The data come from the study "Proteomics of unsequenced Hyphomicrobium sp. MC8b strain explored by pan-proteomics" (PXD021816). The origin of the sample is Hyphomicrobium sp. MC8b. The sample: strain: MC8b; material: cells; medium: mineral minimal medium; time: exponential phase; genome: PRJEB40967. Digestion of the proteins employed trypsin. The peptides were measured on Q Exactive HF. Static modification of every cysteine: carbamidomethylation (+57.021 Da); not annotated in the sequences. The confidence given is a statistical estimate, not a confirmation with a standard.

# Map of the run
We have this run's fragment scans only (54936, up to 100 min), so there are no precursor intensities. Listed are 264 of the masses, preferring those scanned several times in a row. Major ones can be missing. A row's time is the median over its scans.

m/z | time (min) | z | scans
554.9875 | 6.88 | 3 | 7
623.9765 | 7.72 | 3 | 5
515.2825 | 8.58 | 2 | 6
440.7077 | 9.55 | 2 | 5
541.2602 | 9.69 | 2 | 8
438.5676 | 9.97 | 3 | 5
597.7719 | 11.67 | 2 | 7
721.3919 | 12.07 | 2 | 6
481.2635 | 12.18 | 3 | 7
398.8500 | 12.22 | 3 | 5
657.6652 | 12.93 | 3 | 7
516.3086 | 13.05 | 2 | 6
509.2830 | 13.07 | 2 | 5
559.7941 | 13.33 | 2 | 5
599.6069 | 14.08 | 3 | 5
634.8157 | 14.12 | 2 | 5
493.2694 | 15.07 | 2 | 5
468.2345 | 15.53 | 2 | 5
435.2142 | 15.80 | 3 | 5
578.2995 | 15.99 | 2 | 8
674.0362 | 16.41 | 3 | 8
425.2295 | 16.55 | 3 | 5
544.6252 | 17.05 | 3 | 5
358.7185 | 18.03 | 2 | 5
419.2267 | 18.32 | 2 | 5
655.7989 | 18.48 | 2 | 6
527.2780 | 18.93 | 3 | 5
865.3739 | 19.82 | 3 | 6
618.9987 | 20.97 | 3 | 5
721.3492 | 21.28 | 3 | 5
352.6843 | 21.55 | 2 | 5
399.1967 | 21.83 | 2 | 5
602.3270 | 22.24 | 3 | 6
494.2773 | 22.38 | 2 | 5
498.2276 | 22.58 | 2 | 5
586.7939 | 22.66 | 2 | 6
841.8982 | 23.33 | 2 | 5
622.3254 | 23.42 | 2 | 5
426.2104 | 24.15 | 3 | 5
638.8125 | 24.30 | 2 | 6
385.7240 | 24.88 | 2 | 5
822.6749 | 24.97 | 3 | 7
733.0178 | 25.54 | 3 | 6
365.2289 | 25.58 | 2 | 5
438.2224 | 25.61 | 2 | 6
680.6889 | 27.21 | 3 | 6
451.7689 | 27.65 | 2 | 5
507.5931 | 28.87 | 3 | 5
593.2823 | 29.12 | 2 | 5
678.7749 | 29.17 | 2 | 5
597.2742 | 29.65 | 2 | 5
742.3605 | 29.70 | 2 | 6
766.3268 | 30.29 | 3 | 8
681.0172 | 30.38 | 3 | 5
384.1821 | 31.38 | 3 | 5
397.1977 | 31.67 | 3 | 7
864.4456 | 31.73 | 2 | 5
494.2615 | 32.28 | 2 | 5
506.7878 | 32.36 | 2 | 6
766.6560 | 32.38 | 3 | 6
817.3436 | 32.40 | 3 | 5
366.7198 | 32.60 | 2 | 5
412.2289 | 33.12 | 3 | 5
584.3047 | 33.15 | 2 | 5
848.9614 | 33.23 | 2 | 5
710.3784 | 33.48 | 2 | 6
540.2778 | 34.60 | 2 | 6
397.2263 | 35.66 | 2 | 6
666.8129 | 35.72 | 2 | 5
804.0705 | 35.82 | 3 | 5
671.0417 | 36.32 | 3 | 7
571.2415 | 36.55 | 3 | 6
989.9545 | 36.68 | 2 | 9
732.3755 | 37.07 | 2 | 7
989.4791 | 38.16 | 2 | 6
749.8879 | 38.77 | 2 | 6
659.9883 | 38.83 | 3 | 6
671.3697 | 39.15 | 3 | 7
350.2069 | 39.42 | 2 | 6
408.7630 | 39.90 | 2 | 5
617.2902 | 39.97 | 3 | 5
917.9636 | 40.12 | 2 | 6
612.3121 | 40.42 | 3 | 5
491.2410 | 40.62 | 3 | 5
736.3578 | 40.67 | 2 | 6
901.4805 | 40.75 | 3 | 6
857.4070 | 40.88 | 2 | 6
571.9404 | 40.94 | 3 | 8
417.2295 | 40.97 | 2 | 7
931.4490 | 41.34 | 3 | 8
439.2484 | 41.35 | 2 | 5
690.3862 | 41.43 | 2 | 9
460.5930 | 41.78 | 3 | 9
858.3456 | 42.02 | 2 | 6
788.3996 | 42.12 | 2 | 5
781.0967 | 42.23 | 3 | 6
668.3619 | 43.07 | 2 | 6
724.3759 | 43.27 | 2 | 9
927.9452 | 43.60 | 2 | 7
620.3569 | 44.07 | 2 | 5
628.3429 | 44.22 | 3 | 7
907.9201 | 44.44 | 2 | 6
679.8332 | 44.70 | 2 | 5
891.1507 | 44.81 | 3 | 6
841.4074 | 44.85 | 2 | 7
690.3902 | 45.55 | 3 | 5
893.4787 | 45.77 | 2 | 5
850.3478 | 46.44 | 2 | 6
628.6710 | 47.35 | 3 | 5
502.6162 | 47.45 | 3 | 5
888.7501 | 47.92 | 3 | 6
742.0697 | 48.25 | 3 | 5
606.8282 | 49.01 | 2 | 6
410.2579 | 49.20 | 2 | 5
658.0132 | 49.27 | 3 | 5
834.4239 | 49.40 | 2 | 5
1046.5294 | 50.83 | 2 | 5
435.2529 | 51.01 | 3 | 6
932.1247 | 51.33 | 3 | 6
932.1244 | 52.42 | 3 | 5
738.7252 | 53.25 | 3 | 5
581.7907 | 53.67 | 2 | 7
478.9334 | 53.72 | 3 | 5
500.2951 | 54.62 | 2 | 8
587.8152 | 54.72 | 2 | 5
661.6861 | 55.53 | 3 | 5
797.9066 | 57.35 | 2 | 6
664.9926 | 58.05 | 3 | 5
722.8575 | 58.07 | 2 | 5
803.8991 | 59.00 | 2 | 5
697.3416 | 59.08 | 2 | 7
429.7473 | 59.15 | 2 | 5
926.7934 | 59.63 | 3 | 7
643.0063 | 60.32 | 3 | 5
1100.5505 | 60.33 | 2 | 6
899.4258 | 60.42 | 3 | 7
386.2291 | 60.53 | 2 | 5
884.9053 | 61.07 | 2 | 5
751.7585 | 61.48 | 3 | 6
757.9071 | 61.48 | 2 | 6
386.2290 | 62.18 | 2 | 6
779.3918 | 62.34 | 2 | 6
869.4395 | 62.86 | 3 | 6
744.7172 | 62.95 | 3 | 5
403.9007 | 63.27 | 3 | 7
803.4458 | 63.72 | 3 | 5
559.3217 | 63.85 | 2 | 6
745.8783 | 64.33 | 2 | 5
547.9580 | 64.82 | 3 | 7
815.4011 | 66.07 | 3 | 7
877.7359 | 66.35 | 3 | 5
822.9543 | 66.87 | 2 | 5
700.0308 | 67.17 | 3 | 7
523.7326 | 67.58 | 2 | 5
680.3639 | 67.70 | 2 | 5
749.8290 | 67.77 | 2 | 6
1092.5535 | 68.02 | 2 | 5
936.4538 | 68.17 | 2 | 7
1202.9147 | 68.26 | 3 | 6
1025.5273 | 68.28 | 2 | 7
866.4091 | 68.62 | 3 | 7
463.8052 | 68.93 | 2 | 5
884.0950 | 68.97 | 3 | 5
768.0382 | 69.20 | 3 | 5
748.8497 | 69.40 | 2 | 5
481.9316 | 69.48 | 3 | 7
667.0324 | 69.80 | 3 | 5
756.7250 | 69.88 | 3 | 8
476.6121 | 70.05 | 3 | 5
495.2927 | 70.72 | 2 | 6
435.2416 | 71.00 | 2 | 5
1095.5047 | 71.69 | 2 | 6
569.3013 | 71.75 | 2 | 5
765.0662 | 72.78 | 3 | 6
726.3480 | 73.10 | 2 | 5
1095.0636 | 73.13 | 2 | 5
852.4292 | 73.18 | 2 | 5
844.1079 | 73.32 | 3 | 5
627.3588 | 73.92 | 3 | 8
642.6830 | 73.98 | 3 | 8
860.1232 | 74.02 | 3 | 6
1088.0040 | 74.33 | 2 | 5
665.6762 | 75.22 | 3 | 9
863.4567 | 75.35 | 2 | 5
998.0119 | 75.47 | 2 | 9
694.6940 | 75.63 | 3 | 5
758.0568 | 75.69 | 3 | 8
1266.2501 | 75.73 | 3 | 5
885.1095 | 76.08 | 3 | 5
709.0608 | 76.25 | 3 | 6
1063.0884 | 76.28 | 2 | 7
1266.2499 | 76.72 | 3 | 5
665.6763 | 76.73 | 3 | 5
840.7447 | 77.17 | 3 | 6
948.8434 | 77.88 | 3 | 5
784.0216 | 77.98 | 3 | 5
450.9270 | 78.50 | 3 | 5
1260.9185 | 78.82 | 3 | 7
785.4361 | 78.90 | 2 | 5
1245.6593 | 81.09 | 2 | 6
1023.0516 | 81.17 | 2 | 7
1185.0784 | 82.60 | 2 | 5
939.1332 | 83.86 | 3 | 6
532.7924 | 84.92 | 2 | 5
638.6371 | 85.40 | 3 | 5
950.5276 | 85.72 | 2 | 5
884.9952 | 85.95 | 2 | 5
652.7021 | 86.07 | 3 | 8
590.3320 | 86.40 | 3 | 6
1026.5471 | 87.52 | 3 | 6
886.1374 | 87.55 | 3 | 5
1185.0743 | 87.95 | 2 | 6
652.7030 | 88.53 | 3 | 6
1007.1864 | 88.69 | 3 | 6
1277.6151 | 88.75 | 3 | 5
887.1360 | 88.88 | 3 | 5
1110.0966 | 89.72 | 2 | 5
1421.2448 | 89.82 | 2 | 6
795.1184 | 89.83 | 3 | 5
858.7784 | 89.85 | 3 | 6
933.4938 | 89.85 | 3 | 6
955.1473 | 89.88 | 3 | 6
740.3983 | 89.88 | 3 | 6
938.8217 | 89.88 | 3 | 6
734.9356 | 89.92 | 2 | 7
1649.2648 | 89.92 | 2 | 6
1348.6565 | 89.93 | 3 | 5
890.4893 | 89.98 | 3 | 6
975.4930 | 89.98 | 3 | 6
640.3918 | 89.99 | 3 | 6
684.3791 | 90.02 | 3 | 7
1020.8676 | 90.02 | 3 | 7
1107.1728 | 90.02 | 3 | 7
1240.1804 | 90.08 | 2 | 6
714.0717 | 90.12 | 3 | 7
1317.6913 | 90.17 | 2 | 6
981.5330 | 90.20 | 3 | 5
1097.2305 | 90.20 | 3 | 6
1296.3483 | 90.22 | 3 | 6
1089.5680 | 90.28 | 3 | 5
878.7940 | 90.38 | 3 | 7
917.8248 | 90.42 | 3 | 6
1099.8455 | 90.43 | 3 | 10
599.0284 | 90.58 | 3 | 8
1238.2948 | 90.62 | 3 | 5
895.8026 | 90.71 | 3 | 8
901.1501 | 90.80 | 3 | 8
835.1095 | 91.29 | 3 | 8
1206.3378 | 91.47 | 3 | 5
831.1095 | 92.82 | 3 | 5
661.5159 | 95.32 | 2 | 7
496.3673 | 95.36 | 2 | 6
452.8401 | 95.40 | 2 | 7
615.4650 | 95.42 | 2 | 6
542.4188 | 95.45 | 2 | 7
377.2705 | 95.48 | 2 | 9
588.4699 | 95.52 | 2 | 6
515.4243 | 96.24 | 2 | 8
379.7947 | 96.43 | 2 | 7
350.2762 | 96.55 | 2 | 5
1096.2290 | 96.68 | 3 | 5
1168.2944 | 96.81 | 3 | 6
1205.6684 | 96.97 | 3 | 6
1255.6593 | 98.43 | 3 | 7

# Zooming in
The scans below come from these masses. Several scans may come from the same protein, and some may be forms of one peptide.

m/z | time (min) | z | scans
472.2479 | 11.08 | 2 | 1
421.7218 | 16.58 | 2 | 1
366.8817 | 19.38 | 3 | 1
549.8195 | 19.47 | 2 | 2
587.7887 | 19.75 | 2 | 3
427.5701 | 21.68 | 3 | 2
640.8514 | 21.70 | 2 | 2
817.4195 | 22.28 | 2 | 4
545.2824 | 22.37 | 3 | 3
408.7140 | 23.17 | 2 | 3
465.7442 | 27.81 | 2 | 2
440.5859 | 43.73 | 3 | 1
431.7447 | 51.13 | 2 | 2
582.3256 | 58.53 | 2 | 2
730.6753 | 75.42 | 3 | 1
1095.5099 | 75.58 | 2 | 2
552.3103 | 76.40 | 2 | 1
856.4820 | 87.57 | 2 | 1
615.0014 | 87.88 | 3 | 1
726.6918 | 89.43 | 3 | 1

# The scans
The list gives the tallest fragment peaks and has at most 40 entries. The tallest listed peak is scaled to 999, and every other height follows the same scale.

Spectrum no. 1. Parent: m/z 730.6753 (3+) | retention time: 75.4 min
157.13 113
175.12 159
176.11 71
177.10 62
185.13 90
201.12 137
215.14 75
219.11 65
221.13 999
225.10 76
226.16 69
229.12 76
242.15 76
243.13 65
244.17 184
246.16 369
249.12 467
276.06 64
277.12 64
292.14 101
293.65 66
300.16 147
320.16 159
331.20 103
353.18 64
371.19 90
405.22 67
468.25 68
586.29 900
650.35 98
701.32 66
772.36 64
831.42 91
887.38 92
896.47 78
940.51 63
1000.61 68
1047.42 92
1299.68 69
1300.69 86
Top hit: IEQLAFELAGACDADPQDAR
Certainty: 0.99
Other possibilities: n/a
Source protein: Glycine--tRNA ligase beta subunit (glyS, A0A1I7NQ94, Hyphomicrobium facile)
Interpreted peaks:
  175.12 y1
  215.14 a2
  242.15 int LAG
  243.13 b2
  246.16 y2
  293.65 y5^2
  353.18 b3-18
  371.19 b3
  586.29 y5
  701.32 y6
  772.36 y7
  831.42 b7
  887.38 y8
  1047.42 y9

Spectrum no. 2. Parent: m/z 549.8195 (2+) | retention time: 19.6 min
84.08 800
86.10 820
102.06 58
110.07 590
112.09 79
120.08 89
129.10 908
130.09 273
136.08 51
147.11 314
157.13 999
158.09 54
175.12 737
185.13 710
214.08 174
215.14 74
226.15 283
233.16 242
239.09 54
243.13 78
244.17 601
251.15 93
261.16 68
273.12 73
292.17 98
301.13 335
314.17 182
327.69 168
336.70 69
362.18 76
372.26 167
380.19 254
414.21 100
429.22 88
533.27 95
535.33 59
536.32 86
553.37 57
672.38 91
Top hit: AIELHYKPK
Certainty: 0.50
Other possibilities: ALELHYKPK 0.50
Leucine and isoleucine cannot be told apart here.
Source protein: Glycine--tRNA ligase beta subunit (glyS, A0A1I7NQ94, Hyphomicrobium facile)
Interpreted peaks (best match):
  84.08 imm K-17
  86.10 imm L/I
  102.06 imm E
  110.07 imm H
  129.10 y1-18
  130.09 y1-17
  136.08 imm Y
  147.11 y1
  157.13 a2
  185.13 b2
  215.14 int IE-28
  226.15 y2-18
  243.13 int IE
  244.17 y2
  251.15 int LH
  292.17 int YK
  301.13 int HY
  314.17 b3
  336.70 y5^2
  362.18 int ELH-18
  372.26 y3
  380.19 int ELH
  414.21 int LHY
  429.22 int HYK
  535.33 y4
  672.38 y5

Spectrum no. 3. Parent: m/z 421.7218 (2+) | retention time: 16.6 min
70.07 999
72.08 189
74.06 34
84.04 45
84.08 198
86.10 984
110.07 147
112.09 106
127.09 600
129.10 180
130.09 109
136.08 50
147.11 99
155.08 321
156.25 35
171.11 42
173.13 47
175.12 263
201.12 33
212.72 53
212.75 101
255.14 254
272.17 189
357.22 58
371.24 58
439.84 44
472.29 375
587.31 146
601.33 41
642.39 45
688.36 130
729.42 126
Top hit: GPTDTVPR
Certainty: 0.99
Other possibilities: n/a
Source protein: a variant or close relative of Glycine--tRNA ligase beta subunit (glyS, A0A1I7NQ94, Hyphomicrobium facile)
Interpreted peaks:
  70.07 imm P
  72.08 imm V
  74.06 imm T
  112.09 imm R-17
  127.09 a2
  155.08 b2
  175.12 y1
  255.14 y2-17
  272.17 y2
  371.24 y3
  472.29 y4
  587.31 y5

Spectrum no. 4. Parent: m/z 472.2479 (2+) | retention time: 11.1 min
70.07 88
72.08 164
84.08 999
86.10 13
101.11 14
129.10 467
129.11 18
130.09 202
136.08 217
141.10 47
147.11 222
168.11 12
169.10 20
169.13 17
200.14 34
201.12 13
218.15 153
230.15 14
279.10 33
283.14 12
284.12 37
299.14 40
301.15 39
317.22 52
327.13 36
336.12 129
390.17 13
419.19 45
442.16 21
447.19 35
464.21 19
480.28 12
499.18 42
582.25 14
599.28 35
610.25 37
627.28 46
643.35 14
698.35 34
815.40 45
Top hit: KGDYYVAK
Certainty: 0.99
Other possibilities: n/a
Source protein: Glycine--tRNA ligase beta subunit (glyS, A0A1I7NQ94, Hyphomicrobium facile)
Interpreted peaks:
  72.08 imm V
  84.08 imm K-17
  101.11 a1
  129.10 y1-18
  130.09 y1-17
  136.08 imm Y
  147.11 y1
  168.11 b2-18
  169.10 b2-17
  200.14 y2-18
  201.12 y2-17
  218.15 y2
  283.14 b3-18
  284.12 b3-17
  301.15 b3
  317.22 y3
  336.12 int GDY
  442.16 int DYY
  447.19 b4-17
  464.21 b4
  480.28 y4
  499.18 int GDYY
  610.25 b5-17
  627.28 b5
  643.35 y5
  815.40 y7

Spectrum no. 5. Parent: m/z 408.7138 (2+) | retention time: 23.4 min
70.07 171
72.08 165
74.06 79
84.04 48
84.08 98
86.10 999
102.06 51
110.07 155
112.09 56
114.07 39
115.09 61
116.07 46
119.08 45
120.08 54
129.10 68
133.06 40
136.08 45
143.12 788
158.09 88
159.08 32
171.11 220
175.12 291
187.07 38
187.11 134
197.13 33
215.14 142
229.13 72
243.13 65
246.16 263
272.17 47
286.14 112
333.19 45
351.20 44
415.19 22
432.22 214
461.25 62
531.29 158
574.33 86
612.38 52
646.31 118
Top hit: GLDVGEAR
Certainty: 0.98
Other possibilities: n/a
Source protein: Glycine--tRNA ligase beta subunit (glyS, A0A1I7NQ94, Hyphomicrobium facile)
Interpreted peaks:
  72.08 imm V
  84.04 imm E-18
  86.10 imm L/I
  102.06 imm E
  112.09 imm R-17
  143.12 a2
  158.09 y1-17
  159.08 int GE-28
  171.11 b2
  175.12 y1
  187.07 int GE
  229.13 y2-17
  246.16 y2
  286.14 b3
  415.19 y4-17
  432.22 y4
  531.29 y5
  646.31 y6

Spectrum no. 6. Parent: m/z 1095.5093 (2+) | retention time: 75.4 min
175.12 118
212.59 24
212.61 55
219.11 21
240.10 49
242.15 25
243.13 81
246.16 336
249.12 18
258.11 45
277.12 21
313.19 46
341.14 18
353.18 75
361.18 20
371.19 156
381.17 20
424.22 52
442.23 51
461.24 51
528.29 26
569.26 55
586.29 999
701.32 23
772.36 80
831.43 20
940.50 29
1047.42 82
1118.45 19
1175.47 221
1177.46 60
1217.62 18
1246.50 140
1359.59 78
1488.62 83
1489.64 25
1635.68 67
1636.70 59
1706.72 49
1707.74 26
Same neutral mass as scan 1, in a different charge state and at about the same time. The peaks in common include scan 1's b3, b7, y1, y2, y5, y6, y7 and y9.
Top hit: IEQLAFELAGACDADPQDAR
Certainty: 0.98
Other possibilities: n/a
Source protein: Glycine--tRNA ligase beta subunit (glyS, A0A1I7NQ94, Hyphomicrobium facile)
Interpreted peaks:
  175.12 y1
  219.11 int AF
  240.10 int EQ-18
  242.15 int QL
  243.13 b2
  246.16 y2
  249.12 int FE-28
  258.11 int EQ
  277.12 int FE
  313.19 int QLA
  341.14 int DPQ
  353.18 b3-18
  361.18 y3
  371.19 b3
  442.23 int EQLA
  461.24 int LAFE
  569.26 y5-17
  586.29 y5
  701.32 y6
  772.36 y7
  831.43 b7
  1047.42 y9
  1118.45 y10
  1175.47 y11
  1246.50 y12
  1359.59 y13
  1488.62 y14

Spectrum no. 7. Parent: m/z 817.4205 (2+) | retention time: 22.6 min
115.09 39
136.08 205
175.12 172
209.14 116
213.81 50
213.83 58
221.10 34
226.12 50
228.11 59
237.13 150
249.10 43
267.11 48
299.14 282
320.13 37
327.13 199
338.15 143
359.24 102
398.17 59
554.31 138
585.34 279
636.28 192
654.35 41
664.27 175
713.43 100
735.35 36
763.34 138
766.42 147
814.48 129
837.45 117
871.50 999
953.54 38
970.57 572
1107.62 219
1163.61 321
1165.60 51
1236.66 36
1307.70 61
Top hit: YYAEHVGTKPEIAR
Certainty: 0.99
Other possibilities: n/a
Source protein: Glycine--tRNA ligase beta subunit (glyS, A0A1I7NQ94, Hyphomicrobium facile)
Interpreted peaks:
  136.08 imm Y
  175.12 y1
  209.14 int HV-28
  237.13 int HV
  249.10 int EH-18
  267.11 int EH
  299.14 a2
  320.13 int AEH-18
  327.13 b2
  338.15 int AEH
  359.24 y3
  398.17 b3
  554.31 y10^2
  585.34 y5
  636.28 a5
  654.35 y12^2
  664.27 b5
  713.43 y6
  735.35 a6
  763.34 b6
  814.48 y7
  871.50 y8
  953.54 y9-17
  970.57 y9
  1107.62 y10
  1236.66 y11
  1307.70 y12

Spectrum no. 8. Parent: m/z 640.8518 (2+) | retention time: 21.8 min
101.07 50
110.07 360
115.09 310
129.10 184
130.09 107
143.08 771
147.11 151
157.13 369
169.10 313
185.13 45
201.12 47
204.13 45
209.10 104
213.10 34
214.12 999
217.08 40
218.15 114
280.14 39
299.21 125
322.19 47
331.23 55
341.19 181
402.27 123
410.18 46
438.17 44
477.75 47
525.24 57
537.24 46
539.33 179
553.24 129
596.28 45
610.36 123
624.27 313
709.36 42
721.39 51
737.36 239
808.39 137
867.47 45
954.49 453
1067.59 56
Top hit: AAAISEQAHALAK
Certainty: 0.99
Other possibilities: n/a
Source protein: a variant or close relative of Glycine--tRNA ligase beta subunit (glyS, A0A1I7NQ94, Hyphomicrobium facile)
Interpreted peaks:
  101.07 imm Q
  110.07 imm H
  115.09 a2
  129.10 y1-18
  130.09 y1-17
  143.08 b2
  147.11 y1
  157.13 int AI-28
  185.13 int AI
  201.12 y2-17
  209.10 int AH
  214.12 b3
  217.08 int SE
  218.15 y2
  280.14 int AHA
  322.19 int HAL
  331.23 y3
  402.27 y4
  477.75 y9^2
  539.33 y5
  610.36 y6
  721.39 y7-17
  867.47 y8
  954.49 y9
  1067.59 y10

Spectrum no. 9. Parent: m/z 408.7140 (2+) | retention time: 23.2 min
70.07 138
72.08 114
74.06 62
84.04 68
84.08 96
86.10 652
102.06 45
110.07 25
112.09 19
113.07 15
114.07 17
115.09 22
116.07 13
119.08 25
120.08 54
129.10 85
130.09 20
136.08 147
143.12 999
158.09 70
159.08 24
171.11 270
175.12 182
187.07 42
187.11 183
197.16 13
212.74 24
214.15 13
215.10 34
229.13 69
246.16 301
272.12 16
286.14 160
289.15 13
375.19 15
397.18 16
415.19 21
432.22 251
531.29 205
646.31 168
The same precursor as scan 5 and at about the same time. Recurring here: that scan's b2, b3, y1, y2, y4, y5 and y6.
Top hit: GLDVGEAR
Certainty: 0.99
Other possibilities: n/a
Source protein: Glycine--tRNA ligase beta subunit (glyS, A0A1I7NQ94, Hyphomicrobium facile)
Interpreted peaks:
  72.08 imm V
  84.04 imm E-18
  86.10 imm L/I
  102.06 imm E
  112.09 imm R-17
  143.12 a2
  158.09 y1-17
  159.08 int GE-28
  171.11 b2
  175.12 y1
  187.07 int GE
  187.11 int DV-28
  215.10 int DV
  229.13 y2-17
  246.16 y2
  272.12 int DVG
  286.14 b3
  375.19 y3
  415.19 y4-17
  432.22 y4
  531.29 y5
  646.31 y6

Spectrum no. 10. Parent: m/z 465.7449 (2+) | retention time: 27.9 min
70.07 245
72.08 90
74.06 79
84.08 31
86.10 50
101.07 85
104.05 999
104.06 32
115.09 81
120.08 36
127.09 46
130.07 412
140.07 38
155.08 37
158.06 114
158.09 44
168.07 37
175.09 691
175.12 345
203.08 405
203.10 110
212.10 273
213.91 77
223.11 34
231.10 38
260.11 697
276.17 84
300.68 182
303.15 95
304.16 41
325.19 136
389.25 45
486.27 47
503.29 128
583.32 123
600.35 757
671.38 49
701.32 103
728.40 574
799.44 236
Top hit: no reliable match

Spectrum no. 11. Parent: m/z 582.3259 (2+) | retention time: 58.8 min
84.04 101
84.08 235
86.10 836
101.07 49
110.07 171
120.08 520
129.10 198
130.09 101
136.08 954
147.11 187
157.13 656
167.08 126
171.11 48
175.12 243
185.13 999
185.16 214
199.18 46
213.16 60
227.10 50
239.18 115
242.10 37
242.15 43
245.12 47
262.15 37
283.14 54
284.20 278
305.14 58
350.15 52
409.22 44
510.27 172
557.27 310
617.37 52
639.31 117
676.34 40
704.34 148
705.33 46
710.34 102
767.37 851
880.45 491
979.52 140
Top hit: ALVIGAETFSR
Certainty: 0.99
Other possibilities: n/a
Source protein: Beta-ketoacyl-[acyl-carrier-protein] synthase III (fabH, A0A1I7NE96, Hyphomicrobium facile)
Interpreted peaks:
  84.04 imm E-18
  86.10 imm L/I
  120.08 imm F
  157.13 a2
  171.11 int IG
  175.12 y1
  185.13 b2
  185.16 int LV-28
  213.16 int LV
  242.15 int IGA
  245.12 y2-17
  262.15 y2
  284.20 b3
  409.22 y3
  510.27 y4
  639.31 y5
  710.34 y6
  767.37 y7
  880.45 y8
  979.52 y9

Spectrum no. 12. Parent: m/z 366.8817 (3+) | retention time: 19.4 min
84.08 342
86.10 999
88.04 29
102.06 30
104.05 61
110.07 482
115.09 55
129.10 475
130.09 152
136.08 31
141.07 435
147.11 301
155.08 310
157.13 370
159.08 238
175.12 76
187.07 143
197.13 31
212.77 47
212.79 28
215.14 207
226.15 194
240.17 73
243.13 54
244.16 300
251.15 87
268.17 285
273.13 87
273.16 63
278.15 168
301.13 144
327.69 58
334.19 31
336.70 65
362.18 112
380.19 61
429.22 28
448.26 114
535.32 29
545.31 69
Top hit: AIELHYKPK
Certainty: 0.45
Other possibilities: ALELHYKPK 0.45
Leucine and isoleucine cannot be told apart here.
Source protein: Glycine--tRNA ligase beta subunit (glyS, A0A1I7NQ94, Hyphomicrobium facile)
Interpreted peaks (best match):
  84.08 imm K-17
  86.10 imm L/I
  102.06 imm E
  110.07 imm H
  129.10 y1-18
  130.09 y1-17
  136.08 imm Y
  147.11 y1
  157.13 a2
  215.14 int IE-28
  226.15 y2-18
  243.13 int IE
  244.16 y2
  251.15 int LH
  268.17 y4^2
  273.13 int HY-28
  301.13 int HY
  336.70 y5^2
  362.18 int ELH-18
  380.19 int ELH
  429.22 int HYK
  535.32 y4

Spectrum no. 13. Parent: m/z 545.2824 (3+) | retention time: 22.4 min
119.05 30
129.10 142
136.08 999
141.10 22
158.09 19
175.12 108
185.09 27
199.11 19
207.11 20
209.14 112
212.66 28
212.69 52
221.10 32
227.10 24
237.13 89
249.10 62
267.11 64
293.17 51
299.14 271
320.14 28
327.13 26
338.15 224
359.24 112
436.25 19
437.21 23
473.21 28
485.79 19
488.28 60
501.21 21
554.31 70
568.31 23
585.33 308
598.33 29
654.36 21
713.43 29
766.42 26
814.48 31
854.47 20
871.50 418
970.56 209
The same neutral mass as scan 7, at another charge and at about the same time. The peaks in common include that scan's y3, y5, y6, y7, y8, y9, y10^2 and y12^2.
Top hit: YYAEHVGTKPEIAR
Certainty: 0.99
Other possibilities: n/a
Source protein: Glycine--tRNA ligase beta subunit (glyS, A0A1I7NQ94, Hyphomicrobium facile)
Interpreted peaks:
  136.08 imm Y
  158.09 y1-17
  175.12 y1
  199.11 int PE-28
  209.14 int HV-28
  227.10 int PE
  237.13 int HV
  249.10 int EH-18
  267.11 int EH
  293.17 y5^2
  299.14 a2
  320.14 int AEH-18
  327.13 b2
  338.15 int AEH
  359.24 y3
  436.25 y8^2
  485.79 y9^2
  488.28 y4
  501.21 int YAEH
  554.31 y10^2
  568.31 y5-17
  585.33 y5
  654.36 y12^2
  713.43 y6
  814.48 y7
  854.47 y8-17
  871.50 y8
  970.56 y9

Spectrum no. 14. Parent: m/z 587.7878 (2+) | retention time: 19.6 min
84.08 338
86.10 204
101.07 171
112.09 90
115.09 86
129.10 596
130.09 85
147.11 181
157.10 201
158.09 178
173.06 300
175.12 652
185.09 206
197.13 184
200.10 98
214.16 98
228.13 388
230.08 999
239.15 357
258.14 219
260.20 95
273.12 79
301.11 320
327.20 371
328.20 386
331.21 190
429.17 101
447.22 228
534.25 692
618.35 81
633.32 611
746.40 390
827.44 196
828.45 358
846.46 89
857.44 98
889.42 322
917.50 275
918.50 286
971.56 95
Top hit: DGGAQIVSGNEK
Certainty: 0.99
Other possibilities: n/a
Source protein: Glycine--tRNA ligase beta subunit (glyS, A0A1I7NQ94, Hyphomicrobium facile)
Interpreted peaks:
  84.08 imm K-17
  86.10 imm L/I
  101.07 imm Q
  129.10 y1-18
  130.09 y1-17
  147.11 y1
  173.06 b2
  200.10 int AQ
  230.08 b3
  258.14 y2-18
  273.12 a4
  301.11 b4
  429.17 b5
  447.22 y4
  534.25 y5
  633.32 y6
  746.40 y7
  857.44 y8-17

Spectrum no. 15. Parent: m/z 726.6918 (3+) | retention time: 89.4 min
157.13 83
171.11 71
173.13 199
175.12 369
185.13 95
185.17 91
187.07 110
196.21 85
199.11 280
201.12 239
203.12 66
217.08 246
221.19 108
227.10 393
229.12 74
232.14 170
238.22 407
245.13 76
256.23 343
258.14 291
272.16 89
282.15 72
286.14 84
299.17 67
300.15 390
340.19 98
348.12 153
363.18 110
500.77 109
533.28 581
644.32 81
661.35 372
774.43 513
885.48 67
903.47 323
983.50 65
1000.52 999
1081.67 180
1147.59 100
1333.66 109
Top hit: ADLVSEMVGEFPELQGLMGR
Certainty: 0.99
Other possibilities: n/a
Source protein: Glycine--tRNA ligase beta subunit (glyS, A0A1I7NQ94, Hyphomicrobium facile)
Interpreted peaks:
  171.11 int GL
  175.12 y1
  187.07 b2
  199.11 int PE-28
  201.12 int DL-28
  217.08 int SE
  227.10 int PE
  229.12 int DL
  232.14 y2
  245.13 int FP
  272.16 a3
  282.15 b3-18
  286.14 int VGE
  299.17 int LQG
  300.15 b3
  340.19 int PEL
  363.18 y3
  500.77 y9^2
  533.28 y5
  644.32 y6-17
  661.35 y6
  774.43 y7
  903.47 y8
  983.50 y9-17
  1000.52 y9
  1147.59 y10
  1333.66 y12

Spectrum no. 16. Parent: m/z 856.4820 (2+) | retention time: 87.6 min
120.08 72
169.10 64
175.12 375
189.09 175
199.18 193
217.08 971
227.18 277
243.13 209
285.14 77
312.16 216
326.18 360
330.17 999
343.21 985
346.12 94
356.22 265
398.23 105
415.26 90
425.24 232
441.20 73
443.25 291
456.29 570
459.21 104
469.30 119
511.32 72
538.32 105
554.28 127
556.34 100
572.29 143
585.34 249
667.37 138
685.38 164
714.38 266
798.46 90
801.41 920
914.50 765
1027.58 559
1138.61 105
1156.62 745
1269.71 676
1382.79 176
Top hit: SELLLELLSEEIPAR
Certainty: 0.99
Other possibilities: n/a
Source protein: Glycine--tRNA ligase beta subunit (glyS, A0A1I7NQ94, Hyphomicrobium facile)
Interpreted peaks:
  169.10 int PA
  175.12 y1
  189.09 a2
  199.18 int LL-28
  217.08 b2
  227.18 int LL
  243.13 int EL
  312.16 b3-18
  326.18 y3-17
  330.17 b3
  343.21 y3
  346.12 int SEE
  356.22 int ELL
  415.26 a4
  425.24 b4-18
  443.25 b4
  456.29 y4
  459.21 int LSEE
  469.30 int ELLL
  538.32 b5-18
  556.34 b5
  585.34 y5
  667.37 b6-18
  685.38 b6
  714.38 y6
  798.46 b7
  801.41 y7
  914.50 y8
  1027.58 y9
  1138.61 y10-18
  1156.62 y10
  1269.71 y11
  1382.79 y12

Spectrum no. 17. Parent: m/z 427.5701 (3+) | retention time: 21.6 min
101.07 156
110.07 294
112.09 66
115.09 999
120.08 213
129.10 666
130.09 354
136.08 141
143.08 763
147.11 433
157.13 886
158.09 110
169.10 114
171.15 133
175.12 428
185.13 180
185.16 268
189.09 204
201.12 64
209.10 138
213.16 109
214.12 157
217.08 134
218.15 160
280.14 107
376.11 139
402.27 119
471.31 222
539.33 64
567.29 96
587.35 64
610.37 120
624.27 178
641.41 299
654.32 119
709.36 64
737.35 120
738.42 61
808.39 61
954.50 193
The same neutral mass as scan 8, at another charge and at about the same time. Recurring here: scan 8's b2, b3, y1, y2, y4, y5, y6 and y9.
Top hit: AAAISEQAHALAK
Certainty: 0.99
Other possibilities: n/a
Source protein: a variant or close relative of Glycine--tRNA ligase beta subunit (glyS, A0A1I7NQ94, Hyphomicrobium facile)
Interpreted peaks:
  101.07 imm Q
  110.07 imm H
  115.09 a2
  129.10 y1-18
  130.09 y1-17
  143.08 b2
  147.11 y1
  157.13 int AI-28
  185.13 int AI
  189.09 int SE-28
  201.12 y2-17
  209.10 int AH
  214.12 b3
  217.08 int SE
  218.15 y2
  280.14 int AHA
  402.27 y4
  539.33 y5
  610.37 y6
  738.42 y7
  954.50 y9

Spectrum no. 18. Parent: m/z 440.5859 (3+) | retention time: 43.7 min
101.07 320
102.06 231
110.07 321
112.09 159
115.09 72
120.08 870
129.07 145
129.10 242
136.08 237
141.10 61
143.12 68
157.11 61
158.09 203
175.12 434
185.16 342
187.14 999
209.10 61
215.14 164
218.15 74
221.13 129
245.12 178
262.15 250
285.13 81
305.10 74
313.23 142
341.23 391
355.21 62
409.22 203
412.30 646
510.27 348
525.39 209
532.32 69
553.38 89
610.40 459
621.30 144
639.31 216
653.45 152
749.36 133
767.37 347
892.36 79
Against scan 11, this peptide measures about 156.10 Da heavier. The peaks in common include scan 11's y1, y2, y3, y4, y5 and y7. Moved by the same mass: scan 11's b2 to 341.23 (b3 here).
Top hit: RALVIGAETFSR
Certainty: 0.99
Other possibilities: n/a
Source protein: Beta-ketoacyl-[acyl-carrier-protein] synthase III (fabH, A0A1I7NE96, Hyphomicrobium facile)
Interpreted peaks:
  101.07 int GA-28
  102.06 imm E
  112.09 imm R-17
  120.08 imm F
  129.07 int GA
  157.11 y1-18
  158.09 y1-17
  175.12 y1
  245.12 y2-17
  262.15 y2
  313.23 a3
  341.23 b3
  409.22 y3
  510.27 y4
  525.39 a5
  553.38 b5
  610.40 b6
  621.30 y5-18
  639.31 y5
  749.36 y7-18
  767.37 y7

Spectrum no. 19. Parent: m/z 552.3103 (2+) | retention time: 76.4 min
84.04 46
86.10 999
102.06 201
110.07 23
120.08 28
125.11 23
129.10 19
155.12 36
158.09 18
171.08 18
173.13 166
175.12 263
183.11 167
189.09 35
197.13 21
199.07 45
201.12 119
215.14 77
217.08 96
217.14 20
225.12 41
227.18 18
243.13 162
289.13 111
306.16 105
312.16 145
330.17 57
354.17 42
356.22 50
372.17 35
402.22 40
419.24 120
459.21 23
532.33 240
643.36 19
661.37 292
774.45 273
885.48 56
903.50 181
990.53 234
Top hit: LSELELLMR
Certainty: 0.99
Other possibilities: n/a
Source protein: Uncharacterized protein (SAMN04488557_1064, A0A1I7N1X0, Hyphomicrobium facile)
Interpreted peaks:
  84.04 imm E-18
  86.10 imm L/I
  102.06 imm E
  158.09 y1-17
  173.13 a2
  175.12 y1
  183.11 b2-18
  189.09 int SE-28
  199.07 int SE-18
  201.12 b2
  215.14 int EL-28
  217.08 int SE
  225.12 int EL-18
  227.18 int LL
  243.13 int EL
  289.13 y2-17
  306.16 y2
  312.16 b3-18
  330.17 b3
  354.17 int ELE-18
  356.22 int LEL
  372.17 int ELE
  402.22 y3-17
  419.24 y3
  459.21 int SELE
  532.33 y4
  643.36 y5-18
  661.37 y5
  774.45 y6
  885.48 y7-18
  903.50 y7
  990.53 y8

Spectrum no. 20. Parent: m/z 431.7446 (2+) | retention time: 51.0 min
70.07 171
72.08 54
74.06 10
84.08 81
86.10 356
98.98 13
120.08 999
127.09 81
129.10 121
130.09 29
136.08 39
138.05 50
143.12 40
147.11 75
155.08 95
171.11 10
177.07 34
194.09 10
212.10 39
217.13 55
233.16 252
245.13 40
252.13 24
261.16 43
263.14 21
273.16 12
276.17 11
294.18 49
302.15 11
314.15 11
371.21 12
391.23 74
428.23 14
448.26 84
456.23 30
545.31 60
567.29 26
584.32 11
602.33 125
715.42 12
Top hit: FLGPGPFK
Certainty: 0.99
Other possibilities: n/a
Source protein: Glycine--tRNA ligase beta subunit (glyS, A0A1I7NQ94, Hyphomicrobium facile)
Interpreted peaks:
  70.07 imm P
  84.08 imm K-17
  86.10 imm L/I
  120.08 imm F
  127.09 int GP-28
  129.10 y1-18
  130.09 y1-17
  143.12 int LG-28
  147.11 y1
  155.08 int GP
  171.11 int LG
  212.10 int GPG
  217.13 int PF-28
  233.16 a2
  245.13 int PF
  252.13 int PGP
  261.16 b2
  273.16 y5^2
  276.17 y2-18
  294.18 y2
  302.15 int GPF
  391.23 y3
  448.26 y4
  545.31 y5
  602.33 y6
  715.42 y7

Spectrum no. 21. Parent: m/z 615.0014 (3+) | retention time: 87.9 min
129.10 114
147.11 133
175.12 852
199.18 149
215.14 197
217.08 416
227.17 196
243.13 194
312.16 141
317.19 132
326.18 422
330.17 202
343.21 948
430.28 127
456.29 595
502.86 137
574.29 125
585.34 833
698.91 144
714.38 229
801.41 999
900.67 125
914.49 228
Against scan 16, the neutral mass is about 131.03 Da heavier. The peaks in common include scan 16's y1, y3, y4, y5, y6, y7 and y8. Shifted by that mass: that scan's b4 to 574.29 (b5 here).
Top hit: MSELLLELLSEEIPAR
Certainty: 0.99
Other possibilities: n/a
Source protein: Glycine--tRNA ligase beta subunit (glyS, A0A1I7NQ94, Hyphomicrobium facile)
Interpreted peaks:
  175.12 y1
  199.18 int LL-28
  215.14 int EL-28
  217.08 int SE
  227.17 int LL
  243.13 int EL
  312.16 int SEL-18
  326.18 y3-17
  330.17 int SEL
  343.21 y3
  456.29 y4
  574.29 b5
  585.34 y5
  714.38 y6
  801.41 y7
  914.49 y8

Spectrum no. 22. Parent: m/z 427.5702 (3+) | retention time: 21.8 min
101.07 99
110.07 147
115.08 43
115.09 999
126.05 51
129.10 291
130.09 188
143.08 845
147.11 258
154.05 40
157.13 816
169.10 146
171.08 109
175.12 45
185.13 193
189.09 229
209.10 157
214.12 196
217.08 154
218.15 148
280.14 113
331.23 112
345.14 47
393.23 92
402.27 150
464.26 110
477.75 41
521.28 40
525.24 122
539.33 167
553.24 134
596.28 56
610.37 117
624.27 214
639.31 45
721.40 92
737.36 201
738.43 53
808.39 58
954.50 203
The same neutral mass as scan 8, in a different charge state and at about the same time. Shared peaks include scan 8's y1, y2, y3, y4, y5, y6, y9 and y9^2.
Top hit: AAAISEQAHALAK
Certainty: 0.99
Other possibilities: n/a
Source protein: a variant or close relative of Glycine--tRNA ligase beta subunit (glyS, A0A1I7NQ94, Hyphomicrobium facile)
Interpreted peaks:
  101.07 imm Q
  110.07 imm H
  115.09 a2
  129.10 y1-18
  130.09 y1-17
  143.08 b2
  147.11 y1
  157.13 int AI-28
  185.13 int AI
  189.09 int SE-28
  209.10 int AH
  214.12 b3
  217.08 int SE
  218.15 y2
  280.14 int AHA
  331.23 y3
  345.14 int SEQ
  393.23 int AHAL
  402.27 y4
  477.75 y9^2
  539.33 y5
  610.37 y6
  721.40 y7-17
  738.43 y7
  954.50 y9

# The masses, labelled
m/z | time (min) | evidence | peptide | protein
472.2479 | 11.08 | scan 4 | KGDYYVAK | glyS
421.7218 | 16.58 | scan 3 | GPTDTVPR | a variant or close relative of glyS
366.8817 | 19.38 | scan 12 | AIELHYKPK (I or L uncertain) | glyS
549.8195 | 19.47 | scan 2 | AIELHYKPK (I or L uncertain) | glyS
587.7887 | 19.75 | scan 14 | DGGAQIVSGNEK | glyS
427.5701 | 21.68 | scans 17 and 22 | AAAISEQAHALAK | a variant or close relative of glyS
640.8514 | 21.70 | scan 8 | AAAISEQAHALAK | a variant or close relative of glyS
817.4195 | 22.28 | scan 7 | YYAEHVGTKPEIAR | glyS
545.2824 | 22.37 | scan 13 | YYAEHVGTKPEIAR | glyS
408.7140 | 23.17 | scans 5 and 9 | GLDVGEAR | glyS
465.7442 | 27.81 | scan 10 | unassigned | -
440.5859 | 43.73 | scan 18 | RALVIGAETFSR | fabH
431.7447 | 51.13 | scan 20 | FLGPGPFK | glyS
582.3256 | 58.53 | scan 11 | ALVIGAETFSR | fabH
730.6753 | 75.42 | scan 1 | IEQLAFELAGACDADPQDAR | glyS
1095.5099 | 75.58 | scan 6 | IEQLAFELAGACDADPQDAR | glyS
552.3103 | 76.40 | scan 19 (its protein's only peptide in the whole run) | LSELELLMR | Uncharacterized protein (A0A1I7N1X0) (rests on one peptide)
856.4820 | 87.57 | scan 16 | SELLLELLSEEIPAR | glyS
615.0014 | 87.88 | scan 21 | MSELLLELLSEEIPAR | glyS
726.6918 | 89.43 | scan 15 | ADLVSEMVGEFPELQGLMGR | glyS

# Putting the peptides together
- Scans 1, 2, 3, 4, 5, 6, 7, 8, 9, 12, 13, 14, 15, 16, 17, 20, 21 and 22: 12 peptides of Glycine--tRNA ligase beta subunit (glyS, A0A1I7NQ94, Hyphomicrobium facile) or of its close relatives.
- Scans 11 and 18: 2 peptides of Beta-ketoacyl-[acyl-carrier-protein] synthase III (fabH, A0A1I7NE96, Hyphomicrobium facile). These scans cover residues 136-147 of its 325 residues.